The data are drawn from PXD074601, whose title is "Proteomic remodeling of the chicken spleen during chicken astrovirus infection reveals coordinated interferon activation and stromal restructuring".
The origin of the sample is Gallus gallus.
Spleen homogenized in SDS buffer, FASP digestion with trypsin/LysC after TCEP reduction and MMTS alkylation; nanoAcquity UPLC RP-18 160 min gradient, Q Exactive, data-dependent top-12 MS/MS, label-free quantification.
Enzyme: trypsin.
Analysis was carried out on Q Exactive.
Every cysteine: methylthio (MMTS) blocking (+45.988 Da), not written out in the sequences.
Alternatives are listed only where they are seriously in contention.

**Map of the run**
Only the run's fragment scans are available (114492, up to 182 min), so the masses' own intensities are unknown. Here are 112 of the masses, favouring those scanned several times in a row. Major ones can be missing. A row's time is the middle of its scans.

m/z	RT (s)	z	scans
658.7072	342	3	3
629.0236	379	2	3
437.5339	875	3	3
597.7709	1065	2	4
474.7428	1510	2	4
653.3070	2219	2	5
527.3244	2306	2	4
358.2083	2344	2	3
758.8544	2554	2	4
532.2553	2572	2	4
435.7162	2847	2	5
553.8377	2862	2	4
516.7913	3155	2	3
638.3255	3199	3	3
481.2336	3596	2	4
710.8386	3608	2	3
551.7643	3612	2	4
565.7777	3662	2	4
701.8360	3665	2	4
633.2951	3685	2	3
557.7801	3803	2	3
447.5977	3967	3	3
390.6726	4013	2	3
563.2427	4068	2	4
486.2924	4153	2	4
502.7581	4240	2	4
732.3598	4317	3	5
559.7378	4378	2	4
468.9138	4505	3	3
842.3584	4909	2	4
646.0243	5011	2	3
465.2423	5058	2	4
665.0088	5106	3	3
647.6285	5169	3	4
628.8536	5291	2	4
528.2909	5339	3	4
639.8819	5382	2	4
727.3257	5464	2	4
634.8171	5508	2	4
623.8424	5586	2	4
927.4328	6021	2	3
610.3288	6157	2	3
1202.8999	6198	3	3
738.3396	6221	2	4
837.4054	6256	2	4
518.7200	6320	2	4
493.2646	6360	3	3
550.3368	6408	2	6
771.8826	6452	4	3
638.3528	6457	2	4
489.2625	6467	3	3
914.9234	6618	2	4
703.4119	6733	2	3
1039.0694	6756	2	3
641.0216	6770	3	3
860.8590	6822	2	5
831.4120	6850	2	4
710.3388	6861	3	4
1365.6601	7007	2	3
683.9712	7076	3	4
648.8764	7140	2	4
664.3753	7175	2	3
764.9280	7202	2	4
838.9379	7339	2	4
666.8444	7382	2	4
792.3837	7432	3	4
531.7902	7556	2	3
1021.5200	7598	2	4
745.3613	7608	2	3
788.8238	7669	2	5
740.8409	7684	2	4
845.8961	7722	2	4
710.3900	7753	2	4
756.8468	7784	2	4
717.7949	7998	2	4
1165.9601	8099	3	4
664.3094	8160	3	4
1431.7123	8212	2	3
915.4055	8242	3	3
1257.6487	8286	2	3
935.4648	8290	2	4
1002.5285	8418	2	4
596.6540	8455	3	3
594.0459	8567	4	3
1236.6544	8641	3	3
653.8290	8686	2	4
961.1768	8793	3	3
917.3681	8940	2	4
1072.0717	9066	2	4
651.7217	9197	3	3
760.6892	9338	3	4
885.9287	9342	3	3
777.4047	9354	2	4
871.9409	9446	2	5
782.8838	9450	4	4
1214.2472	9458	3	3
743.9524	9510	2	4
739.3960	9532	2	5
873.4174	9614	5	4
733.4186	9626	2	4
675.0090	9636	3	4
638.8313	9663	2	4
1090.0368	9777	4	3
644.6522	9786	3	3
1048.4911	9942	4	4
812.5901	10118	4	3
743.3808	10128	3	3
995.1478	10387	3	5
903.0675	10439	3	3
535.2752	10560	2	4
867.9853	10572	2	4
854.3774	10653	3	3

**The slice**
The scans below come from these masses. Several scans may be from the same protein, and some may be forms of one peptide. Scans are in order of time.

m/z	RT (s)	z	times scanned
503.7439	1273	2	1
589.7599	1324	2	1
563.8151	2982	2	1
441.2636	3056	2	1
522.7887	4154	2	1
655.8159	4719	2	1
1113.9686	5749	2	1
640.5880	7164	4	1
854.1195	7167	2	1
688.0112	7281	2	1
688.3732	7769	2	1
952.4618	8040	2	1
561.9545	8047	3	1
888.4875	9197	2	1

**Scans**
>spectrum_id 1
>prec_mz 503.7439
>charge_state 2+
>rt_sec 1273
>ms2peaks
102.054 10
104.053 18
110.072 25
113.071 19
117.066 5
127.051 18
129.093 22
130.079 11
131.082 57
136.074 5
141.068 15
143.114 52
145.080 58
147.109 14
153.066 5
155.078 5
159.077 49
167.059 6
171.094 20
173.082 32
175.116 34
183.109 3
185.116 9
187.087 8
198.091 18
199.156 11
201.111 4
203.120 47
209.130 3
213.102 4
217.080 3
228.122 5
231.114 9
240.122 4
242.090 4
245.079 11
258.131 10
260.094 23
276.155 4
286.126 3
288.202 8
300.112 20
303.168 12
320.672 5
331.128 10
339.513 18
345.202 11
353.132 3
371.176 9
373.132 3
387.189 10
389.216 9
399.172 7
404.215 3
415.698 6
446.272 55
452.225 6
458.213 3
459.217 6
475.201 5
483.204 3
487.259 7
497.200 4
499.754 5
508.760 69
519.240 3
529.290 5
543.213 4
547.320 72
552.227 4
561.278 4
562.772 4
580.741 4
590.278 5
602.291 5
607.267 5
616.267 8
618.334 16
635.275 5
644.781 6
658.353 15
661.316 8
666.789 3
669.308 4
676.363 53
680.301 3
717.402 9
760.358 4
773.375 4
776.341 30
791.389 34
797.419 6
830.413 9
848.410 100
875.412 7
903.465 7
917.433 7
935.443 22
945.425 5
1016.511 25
Sequence: ASGDETGTIR, probability 99%
Source protein: Serine/threonine-protein kinase 4 (STK4, Q5ZJK4)
Peak assignments:
y1: 175.116
y2: 288.202
y4: 446.272
y5: 547.320
y6: 676.363
y7: 791.389
y8: 848.410
y9: 935.443
b2: 159.077
b4: 331.128
y6-H2O: 658.353
y7-H2O: 773.375
y7-H2O²⁺: 387.189
y9-H2O: 917.433
y9-H2O²⁺: 459.217
b2-H2O: 141.068
a2: 131.082
immonium E: 102.054

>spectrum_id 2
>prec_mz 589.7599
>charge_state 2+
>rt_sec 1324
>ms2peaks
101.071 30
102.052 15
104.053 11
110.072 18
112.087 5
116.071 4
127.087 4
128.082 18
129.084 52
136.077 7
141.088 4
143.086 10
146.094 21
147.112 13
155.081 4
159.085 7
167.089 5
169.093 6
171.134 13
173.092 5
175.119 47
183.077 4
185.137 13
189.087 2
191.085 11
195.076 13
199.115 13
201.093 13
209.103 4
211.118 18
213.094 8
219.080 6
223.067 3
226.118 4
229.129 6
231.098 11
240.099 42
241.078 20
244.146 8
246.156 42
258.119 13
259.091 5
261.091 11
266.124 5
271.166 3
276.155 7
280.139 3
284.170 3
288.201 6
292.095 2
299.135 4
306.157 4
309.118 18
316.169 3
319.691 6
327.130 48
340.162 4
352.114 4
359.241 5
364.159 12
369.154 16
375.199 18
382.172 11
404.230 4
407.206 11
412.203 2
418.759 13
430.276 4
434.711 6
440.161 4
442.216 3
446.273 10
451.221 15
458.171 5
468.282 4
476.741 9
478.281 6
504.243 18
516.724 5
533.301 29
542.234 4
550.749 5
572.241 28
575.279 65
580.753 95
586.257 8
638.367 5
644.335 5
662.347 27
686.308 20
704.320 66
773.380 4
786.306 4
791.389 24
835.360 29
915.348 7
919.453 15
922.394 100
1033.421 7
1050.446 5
Sequence: QQSMEAEEAR, probability 99%
Source protein: Drebrin (DBN1, P18302)
Peak assignments:
y1: 175.119
y2: 246.156
y3: 375.199
y4: 504.243
y5: 575.279
y6: 704.320
y7: 835.360
y8: 922.394
y9: 1050.446
y6-H2O: 686.308
y9-NH3: 1033.421
y9-H2O²⁺: 516.724
b2-NH3: 240.099
b3-NH3: 327.130
b4-NH3: 458.171
b7-H2O: 786.306
b8-H2O: 915.348
a1: 101.071
a2: 229.129
precursor-H2O²⁺: 580.753
internal SM-CO: 191.085
internal SM: 219.080
internal EE-CO: 231.098
internal EE: 259.091
internal ME: 261.091
immonium M: 104.053
immonium R-NH3: 112.087

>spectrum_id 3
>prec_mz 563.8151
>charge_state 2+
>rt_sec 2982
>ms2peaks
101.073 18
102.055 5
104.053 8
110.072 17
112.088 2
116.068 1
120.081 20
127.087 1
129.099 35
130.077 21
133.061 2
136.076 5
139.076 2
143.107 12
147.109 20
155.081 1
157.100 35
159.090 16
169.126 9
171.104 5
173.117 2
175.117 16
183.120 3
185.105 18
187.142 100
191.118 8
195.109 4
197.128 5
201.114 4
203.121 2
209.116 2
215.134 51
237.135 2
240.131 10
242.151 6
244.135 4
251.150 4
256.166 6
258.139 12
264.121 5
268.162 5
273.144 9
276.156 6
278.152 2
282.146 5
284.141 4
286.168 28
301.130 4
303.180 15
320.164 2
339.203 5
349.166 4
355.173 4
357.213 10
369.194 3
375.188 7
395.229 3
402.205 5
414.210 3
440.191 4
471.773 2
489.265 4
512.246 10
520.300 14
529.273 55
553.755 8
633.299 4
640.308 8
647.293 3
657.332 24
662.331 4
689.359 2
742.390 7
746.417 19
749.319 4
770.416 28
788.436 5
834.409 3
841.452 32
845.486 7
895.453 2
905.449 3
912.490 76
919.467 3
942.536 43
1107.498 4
Sequence: TLAALQPEQR, probability 99%
Source protein: Delta-1-pyrroline-5-carboxylate synthase (ALDH18A1, A0A8V0X9K4)
Peak assignments:
y1: 175.117
y2: 303.180
y4: 529.273
y5: 657.332
y6: 770.416
y7: 841.452
y8: 912.490
b4: 357.213
y3-H2O: 414.210
y4-NH3: 512.246
y5-NH3: 640.308
y5-H2O²⁺: 320.164
b2-H2O: 197.128
b4-H2O: 339.203
a2: 187.142
internal LAA: 256.166
immonium E: 102.055
immonium R-NH3: 112.088

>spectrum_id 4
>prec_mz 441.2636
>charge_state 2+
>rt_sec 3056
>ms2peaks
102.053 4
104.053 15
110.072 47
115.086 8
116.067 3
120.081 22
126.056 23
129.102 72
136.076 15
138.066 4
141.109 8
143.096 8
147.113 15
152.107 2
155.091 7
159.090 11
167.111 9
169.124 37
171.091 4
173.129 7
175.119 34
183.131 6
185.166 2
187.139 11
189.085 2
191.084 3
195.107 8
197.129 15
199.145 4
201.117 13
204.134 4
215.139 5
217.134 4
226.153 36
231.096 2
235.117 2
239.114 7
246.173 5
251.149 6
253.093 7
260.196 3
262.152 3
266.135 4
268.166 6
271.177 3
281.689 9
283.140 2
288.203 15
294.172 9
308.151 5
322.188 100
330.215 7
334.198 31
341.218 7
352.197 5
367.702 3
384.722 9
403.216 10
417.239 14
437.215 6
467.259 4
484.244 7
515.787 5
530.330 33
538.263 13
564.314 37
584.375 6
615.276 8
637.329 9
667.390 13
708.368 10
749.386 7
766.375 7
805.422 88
Sequence: TLHELLR, probability 75%
Source protein: Delta-1-pyrroline-5-carboxylate synthase (ALDH18A1, A0A8V0X9K4), if the peptide is right
Peak assignments:
y1: 175.119
y2: 288.203
y4: 530.330
y5: 667.390
y5²⁺: 334.198
b2: 215.139
b3: 352.197
y2-NH3: 271.177
b2-H2O: 197.129
immonium H: 110.072

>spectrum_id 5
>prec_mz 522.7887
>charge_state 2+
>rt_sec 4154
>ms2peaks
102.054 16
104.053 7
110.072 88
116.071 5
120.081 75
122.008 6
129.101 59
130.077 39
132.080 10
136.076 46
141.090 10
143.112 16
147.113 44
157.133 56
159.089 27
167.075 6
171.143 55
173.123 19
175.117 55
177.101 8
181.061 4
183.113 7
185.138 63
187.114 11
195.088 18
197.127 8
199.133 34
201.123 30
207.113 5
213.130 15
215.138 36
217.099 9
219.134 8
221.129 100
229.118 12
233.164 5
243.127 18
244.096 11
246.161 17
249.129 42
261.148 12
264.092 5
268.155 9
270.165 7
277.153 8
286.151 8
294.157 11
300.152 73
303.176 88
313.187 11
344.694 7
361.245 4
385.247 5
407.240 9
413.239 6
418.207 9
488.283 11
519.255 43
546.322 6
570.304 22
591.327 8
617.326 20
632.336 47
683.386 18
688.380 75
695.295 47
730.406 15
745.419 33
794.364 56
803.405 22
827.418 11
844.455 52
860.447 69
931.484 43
Sequence: LADLLTDQR, probability 99%
Source protein: Delta-1-pyrroline-5-carboxylate synthase (ALDH18A1, A0A8V0X9K4)
Peak assignments:
y1: 175.117
y2: 303.176
y3: 418.207
y4: 519.255
y5: 632.336
y6: 745.419
y7: 860.447
y8: 931.484
b3: 300.152
b4: 413.239
y2-NH3: 286.151
a2: 157.133
a4: 385.247

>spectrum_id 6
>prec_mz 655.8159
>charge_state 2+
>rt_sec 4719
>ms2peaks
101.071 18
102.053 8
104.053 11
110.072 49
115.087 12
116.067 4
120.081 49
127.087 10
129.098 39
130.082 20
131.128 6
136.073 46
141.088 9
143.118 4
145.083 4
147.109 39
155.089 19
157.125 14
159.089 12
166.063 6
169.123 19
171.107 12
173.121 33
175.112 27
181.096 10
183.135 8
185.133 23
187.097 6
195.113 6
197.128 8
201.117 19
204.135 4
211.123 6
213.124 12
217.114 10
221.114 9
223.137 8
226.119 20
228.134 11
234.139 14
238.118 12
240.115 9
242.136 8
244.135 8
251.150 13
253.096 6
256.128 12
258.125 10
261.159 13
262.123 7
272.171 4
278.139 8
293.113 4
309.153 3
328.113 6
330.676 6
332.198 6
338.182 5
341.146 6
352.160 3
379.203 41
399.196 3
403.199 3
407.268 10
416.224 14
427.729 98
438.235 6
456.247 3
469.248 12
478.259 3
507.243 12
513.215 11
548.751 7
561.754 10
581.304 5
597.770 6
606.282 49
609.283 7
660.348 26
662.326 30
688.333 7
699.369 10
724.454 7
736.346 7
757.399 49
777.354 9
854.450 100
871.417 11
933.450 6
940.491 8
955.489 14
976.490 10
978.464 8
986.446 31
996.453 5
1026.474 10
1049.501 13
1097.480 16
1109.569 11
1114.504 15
Sequence: VPQDGDYEFLK, probability 99%
Source protein: Serine/threonine-protein kinase 4 (STK4, Q5ZJK4)
Peak assignments:
y3: 407.268
y5: 699.369
y7: 871.417
y8: 986.446
y9: 1114.504
y10²⁺: 606.282
b2: 197.128
y9-NH3: 1097.480
y9-H2O²⁺: 548.751
y10-NH3²⁺: 597.770
immonium Q: 101.071
immonium F: 120.081
immonium Y: 136.073

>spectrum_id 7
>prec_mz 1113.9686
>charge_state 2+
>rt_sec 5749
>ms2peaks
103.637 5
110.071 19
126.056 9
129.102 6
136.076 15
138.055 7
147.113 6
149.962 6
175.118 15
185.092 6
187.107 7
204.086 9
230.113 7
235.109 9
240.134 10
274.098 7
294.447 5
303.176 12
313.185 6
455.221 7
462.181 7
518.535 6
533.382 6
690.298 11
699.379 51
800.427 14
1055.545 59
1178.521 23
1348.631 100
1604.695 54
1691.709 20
Sequence: VSAAGCSPCESSPASTPLGEQR as its M+1 isotope, probability 90%
Source protein: Drebrin (DBN1, P18302)
Peak assignments:
y1: 175.118
y2: 303.176
y6: 699.379
y7: 800.427
y10: 1055.545
y15: 1604.695
y16: 1691.709
b2: 187.107
b3-H2O: 240.134
internal SP: 185.092
internal SAA: 230.113

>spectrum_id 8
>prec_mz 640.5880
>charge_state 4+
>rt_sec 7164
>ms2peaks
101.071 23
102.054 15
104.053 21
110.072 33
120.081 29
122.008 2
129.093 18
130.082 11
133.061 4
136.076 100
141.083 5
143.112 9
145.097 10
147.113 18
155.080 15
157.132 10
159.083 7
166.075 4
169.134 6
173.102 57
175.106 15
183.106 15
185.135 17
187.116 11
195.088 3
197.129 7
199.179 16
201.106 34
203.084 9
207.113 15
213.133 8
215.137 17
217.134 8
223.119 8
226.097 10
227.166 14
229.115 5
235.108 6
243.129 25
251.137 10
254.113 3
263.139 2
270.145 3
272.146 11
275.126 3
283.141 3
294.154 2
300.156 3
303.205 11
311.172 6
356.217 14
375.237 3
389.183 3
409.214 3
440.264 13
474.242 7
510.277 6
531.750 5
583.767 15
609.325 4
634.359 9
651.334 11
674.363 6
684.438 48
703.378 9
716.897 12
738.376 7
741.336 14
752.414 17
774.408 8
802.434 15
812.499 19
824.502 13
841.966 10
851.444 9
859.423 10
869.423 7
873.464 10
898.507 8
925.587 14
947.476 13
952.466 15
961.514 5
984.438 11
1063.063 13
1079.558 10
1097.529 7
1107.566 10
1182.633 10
Sequence: EAAYSNQILHHLTQEALSIHGVK, probability 90%
Source protein: Delta-1-pyrroline-5-carboxylate synthase (ALDH18A1, A0A8V0X9K4)
Peak assignments:
y1: 147.113
y3: 303.205
y4: 440.264
y8: 824.502
y11: 1182.633
y13²⁺: 716.897
y15²⁺: 841.966
y16²⁺: 898.507
y19²⁺: 1063.063
b3-H2O: 254.113
b15-H2O²⁺: 859.423
a1: 102.054
internal HGV: 294.154
immonium Q: 101.071
immonium H: 110.072
immonium Y: 136.076
Probably mixed in: ELLLQPVIISR [z=2] - b3 356.217, y3 375.237, y6 684.438, y7 812.499, y8 925.587

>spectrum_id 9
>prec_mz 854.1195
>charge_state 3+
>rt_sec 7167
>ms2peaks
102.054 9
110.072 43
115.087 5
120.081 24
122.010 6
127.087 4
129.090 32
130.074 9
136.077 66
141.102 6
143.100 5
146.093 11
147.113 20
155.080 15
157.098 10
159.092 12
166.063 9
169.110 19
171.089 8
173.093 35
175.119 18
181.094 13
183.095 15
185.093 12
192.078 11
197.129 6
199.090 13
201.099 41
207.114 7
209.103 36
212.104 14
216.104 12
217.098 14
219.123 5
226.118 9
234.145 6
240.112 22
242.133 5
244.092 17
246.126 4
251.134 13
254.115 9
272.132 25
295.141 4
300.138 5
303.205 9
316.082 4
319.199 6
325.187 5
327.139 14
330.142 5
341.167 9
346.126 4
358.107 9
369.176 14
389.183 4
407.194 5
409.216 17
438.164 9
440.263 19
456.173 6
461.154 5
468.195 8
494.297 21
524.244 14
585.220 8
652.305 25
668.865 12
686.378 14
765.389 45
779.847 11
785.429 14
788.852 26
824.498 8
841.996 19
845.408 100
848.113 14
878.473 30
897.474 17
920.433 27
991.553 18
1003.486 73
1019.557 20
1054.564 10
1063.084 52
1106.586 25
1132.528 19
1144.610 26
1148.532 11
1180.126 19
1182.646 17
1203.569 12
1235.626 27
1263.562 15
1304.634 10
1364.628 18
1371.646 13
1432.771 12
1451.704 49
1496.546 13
Sequence: EAAYSNQILHHLTQEALSIHGVK as its M+1 isotope, probability 99%
Source protein: Delta-1-pyrroline-5-carboxylate synthase (ALDH18A1, A0A8V0X9K4)
Peak assignments:
y1: 147.113
y3: 303.205
y4: 440.263
y8: 824.498
y11: 1182.646
y13: 1432.771
y14²⁺: 785.429
y18²⁺: 1019.557
y19²⁺: 1063.084
y20²⁺: 1144.610
y21²⁺: 1180.126
y19-NH3²⁺: 1054.564
b3-H2O: 254.115
a1: 102.054
a2: 173.093
precursor-NH3³⁺: 848.113
internal SNQ: 330.142
immonium H: 110.072
immonium Y: 136.077

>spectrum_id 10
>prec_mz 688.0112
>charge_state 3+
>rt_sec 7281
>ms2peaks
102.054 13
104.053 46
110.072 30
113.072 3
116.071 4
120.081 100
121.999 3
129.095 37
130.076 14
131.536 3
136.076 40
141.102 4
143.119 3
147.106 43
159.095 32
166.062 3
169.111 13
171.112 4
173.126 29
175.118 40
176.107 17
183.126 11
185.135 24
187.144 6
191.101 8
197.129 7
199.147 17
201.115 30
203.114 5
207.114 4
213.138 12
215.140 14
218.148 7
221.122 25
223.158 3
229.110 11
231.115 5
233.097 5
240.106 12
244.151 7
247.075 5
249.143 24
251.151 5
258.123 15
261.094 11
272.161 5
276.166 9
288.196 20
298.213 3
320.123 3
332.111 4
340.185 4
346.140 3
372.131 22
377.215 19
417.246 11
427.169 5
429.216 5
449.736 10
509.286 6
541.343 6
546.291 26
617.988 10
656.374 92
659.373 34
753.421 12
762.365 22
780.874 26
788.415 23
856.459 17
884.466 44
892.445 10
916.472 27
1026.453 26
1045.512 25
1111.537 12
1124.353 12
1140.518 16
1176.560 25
Sequence: RLSALDPMMEQEIEEIR as its M+2 isotope, probability 99%
Source protein: Serine/threonine-protein kinase 4 (STK4, Q5ZJK4)
Peak assignments:
y1: 175.118
y3: 417.246
y4: 546.291
y5: 659.373
y6: 788.415
y7: 916.472
y8: 1045.512
y9: 1176.560
b5: 541.343
b6: 656.374
b7: 753.421
b7²⁺: 377.215
b8: 884.466
y7-H2O²⁺: 449.736
internal LSA: 272.161
immonium E: 102.054
immonium M: 104.053

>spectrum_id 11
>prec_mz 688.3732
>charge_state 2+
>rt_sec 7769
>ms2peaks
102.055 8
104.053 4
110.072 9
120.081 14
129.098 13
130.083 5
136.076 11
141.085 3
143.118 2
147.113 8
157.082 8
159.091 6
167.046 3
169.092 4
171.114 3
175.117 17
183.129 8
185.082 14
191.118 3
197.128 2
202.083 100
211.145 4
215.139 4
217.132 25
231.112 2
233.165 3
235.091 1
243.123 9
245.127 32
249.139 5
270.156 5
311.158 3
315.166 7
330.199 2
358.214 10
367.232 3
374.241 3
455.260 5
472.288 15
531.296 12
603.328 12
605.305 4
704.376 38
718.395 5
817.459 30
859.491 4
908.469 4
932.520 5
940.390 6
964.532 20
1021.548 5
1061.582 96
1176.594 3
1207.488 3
Sequence: SNIPFITMPLSR, probability 99%
Source protein: Delta-1-pyrroline-5-carboxylate synthase (ALDH18A1, A0A8V0X9K4)
Peak assignments:
y1: 175.117
y4: 472.288
y5: 603.328
y6: 704.376
y7: 817.459
y8: 964.532
y9: 1061.582
y9²⁺: 531.296
b2: 202.083
b3: 315.166
y2-NH3: 245.127
y4-NH3: 455.260
internal IT-H2O: 197.128
internal IP: 211.145
internal IT: 215.139
internal IPF: 358.214
immonium M: 104.053
immonium F: 120.081

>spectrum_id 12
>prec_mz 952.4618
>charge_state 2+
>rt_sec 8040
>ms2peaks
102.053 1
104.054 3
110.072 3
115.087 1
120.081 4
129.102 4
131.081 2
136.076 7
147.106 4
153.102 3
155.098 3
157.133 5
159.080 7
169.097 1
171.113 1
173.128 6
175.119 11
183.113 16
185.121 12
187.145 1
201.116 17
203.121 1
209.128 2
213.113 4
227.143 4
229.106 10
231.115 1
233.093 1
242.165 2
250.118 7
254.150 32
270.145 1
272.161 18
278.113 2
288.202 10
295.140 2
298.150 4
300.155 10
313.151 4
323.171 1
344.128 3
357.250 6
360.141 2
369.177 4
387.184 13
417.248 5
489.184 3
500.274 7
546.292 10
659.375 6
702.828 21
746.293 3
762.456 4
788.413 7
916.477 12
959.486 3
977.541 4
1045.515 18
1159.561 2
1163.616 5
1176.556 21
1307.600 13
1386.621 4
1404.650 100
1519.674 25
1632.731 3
Sequence: LSALDPMMEQEIEEIR, probability 99%
Source protein: Serine/threonine-protein kinase 4 (STK4, Q5ZJK4)
Peak assignments:
y1: 175.119
y2: 288.202
y3: 417.248
y4: 546.292
y5: 659.375
y6: 788.413
y7: 916.477
y8: 1045.515
y9: 1176.556
y10: 1307.600
y11: 1404.650
y11²⁺: 702.828
y12: 1519.674
b3: 272.161
b5: 500.274
y11-H2O: 1386.621
b2-H2O: 183.113
b3-H2O: 254.150
a2: 173.128
internal ALD: 300.155
internal DPM: 344.128
internal PMM: 360.141
internal SALD: 387.184
internal PMME: 489.184
immonium M: 104.054

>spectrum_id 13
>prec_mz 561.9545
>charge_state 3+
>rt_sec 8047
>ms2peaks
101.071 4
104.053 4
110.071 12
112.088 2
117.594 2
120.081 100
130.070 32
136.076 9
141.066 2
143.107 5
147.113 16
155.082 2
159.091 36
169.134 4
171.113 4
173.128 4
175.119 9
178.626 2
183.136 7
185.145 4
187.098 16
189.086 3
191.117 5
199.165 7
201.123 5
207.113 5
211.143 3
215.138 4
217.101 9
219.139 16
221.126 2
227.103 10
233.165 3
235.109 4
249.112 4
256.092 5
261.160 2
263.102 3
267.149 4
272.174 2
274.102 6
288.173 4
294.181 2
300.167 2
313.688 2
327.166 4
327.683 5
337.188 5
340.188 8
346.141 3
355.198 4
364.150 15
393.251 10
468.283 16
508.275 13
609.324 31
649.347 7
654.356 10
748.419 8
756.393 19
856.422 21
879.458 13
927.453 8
Sequence: KPELWSDAFTDFVK as its M+1 isotope, probability 99%
Source protein: Serine/threonine-protein kinase 4 (STK4, Q5ZJK4)
Peak assignments:
y1: 147.113
y3: 393.251
y4: 508.275
y5: 609.324
y6: 756.393
b3: 355.198
b4: 468.283
b5: 654.356
b5²⁺: 327.683
b7: 856.422
b8: 927.453
b3-H2O: 337.188
internal PE: 227.103
internal DF-CO: 235.109
internal SDA-H2O: 256.092
internal DF: 263.102
internal SDA: 274.102
internal PEL: 340.188
internal FTD-H2O: 346.141
internal FTD: 364.150
immonium F: 120.081
immonium W: 159.091

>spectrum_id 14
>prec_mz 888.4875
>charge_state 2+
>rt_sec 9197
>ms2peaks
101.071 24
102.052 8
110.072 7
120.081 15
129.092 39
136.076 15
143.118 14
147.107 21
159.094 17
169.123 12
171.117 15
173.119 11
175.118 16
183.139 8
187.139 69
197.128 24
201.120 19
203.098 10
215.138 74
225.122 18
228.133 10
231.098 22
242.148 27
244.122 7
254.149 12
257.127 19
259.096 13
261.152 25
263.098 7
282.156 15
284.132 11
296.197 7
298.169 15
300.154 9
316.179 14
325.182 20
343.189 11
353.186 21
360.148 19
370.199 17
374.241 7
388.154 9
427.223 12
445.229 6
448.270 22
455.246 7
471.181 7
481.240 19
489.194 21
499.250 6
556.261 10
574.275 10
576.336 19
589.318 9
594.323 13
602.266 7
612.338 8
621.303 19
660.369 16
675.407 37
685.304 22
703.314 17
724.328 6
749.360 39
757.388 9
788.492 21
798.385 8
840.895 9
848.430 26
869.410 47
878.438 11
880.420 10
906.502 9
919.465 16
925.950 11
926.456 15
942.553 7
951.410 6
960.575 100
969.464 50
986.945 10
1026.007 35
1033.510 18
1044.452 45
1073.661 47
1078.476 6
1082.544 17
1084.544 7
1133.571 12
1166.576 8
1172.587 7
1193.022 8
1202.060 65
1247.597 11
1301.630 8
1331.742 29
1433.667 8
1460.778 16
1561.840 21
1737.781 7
Sequence: TLTEEEIATIVQSTLK, probability 99%
Source protein: Serine/threonine-protein kinase 4 (STK4, Q5ZJK4)
Peak assignments:
y4: 448.270
y5: 576.336
y6: 675.407
y7: 788.492
y9: 960.575
y10: 1073.661
y12: 1331.742
y13: 1460.778
y14: 1561.840
b2: 215.138
b4: 445.229
b5: 574.275
b6: 703.314
y9-H2O: 942.553
b2-H2O: 197.128
b4-H2O: 427.223
b5-H2O: 556.261
b6-H2O: 685.304
b7-H2O: 798.385
b8-H2O: 869.410
immonium Q: 101.071

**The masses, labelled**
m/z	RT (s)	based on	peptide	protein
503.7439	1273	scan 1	ASGDETGTIR	STK4
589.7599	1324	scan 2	QQSMEAEEAR	DBN1
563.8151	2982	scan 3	TLAALQPEQR	ALDH18A1
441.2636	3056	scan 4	TLHELLR (uncertain)	ALDH18A1, if the peptide is right
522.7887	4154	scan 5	LADLLTDQR	ALDH18A1
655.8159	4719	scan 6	VPQDGDYEFLK	STK4
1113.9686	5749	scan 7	VSAAGCSPCESSPASTPLGEQR as its M+1 isotope	DBN1
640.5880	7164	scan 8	EAAYSNQILHHLTQEALSIHGVK	ALDH18A1
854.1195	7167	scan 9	EAAYSNQILHHLTQEALSIHGVK as its M+1 isotope	ALDH18A1
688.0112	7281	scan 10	RLSALDPMMEQEIEEIR as its M+2 isotope	STK4
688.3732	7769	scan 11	SNIPFITMPLSR	ALDH18A1
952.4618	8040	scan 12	LSALDPMMEQEIEEIR	STK4
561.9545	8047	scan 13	KPELWSDAFTDFVK as its M+1 isotope	STK4
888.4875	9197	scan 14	TLTEEEIATIVQSTLK	STK4

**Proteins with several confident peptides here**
- Scans 1, 6, 10, 12, 13 and 14: 6 peptides of Serine/threonine-protein kinase 4 (STK4, Q5ZJK4). These scans cover residues 119-134, 245-258, 332-341, 426-436 and 446-462 of its 486 residues.
- Scans 2 and 7: 2 peptides of Drebrin (DBN1, P18302). These scans cover residues 239-248 and 370-391 of its 652 residues.
- Scans 3, 5, 8, 9 and 11: 4 peptides of Delta-1-pyrroline-5-carboxylate synthase (ALDH18A1, A0A8V0X9K4). These scans cover residues 49-60, 381-390, 397-405 and 515-537 of its 822 residues. Scan 4 may belong here too.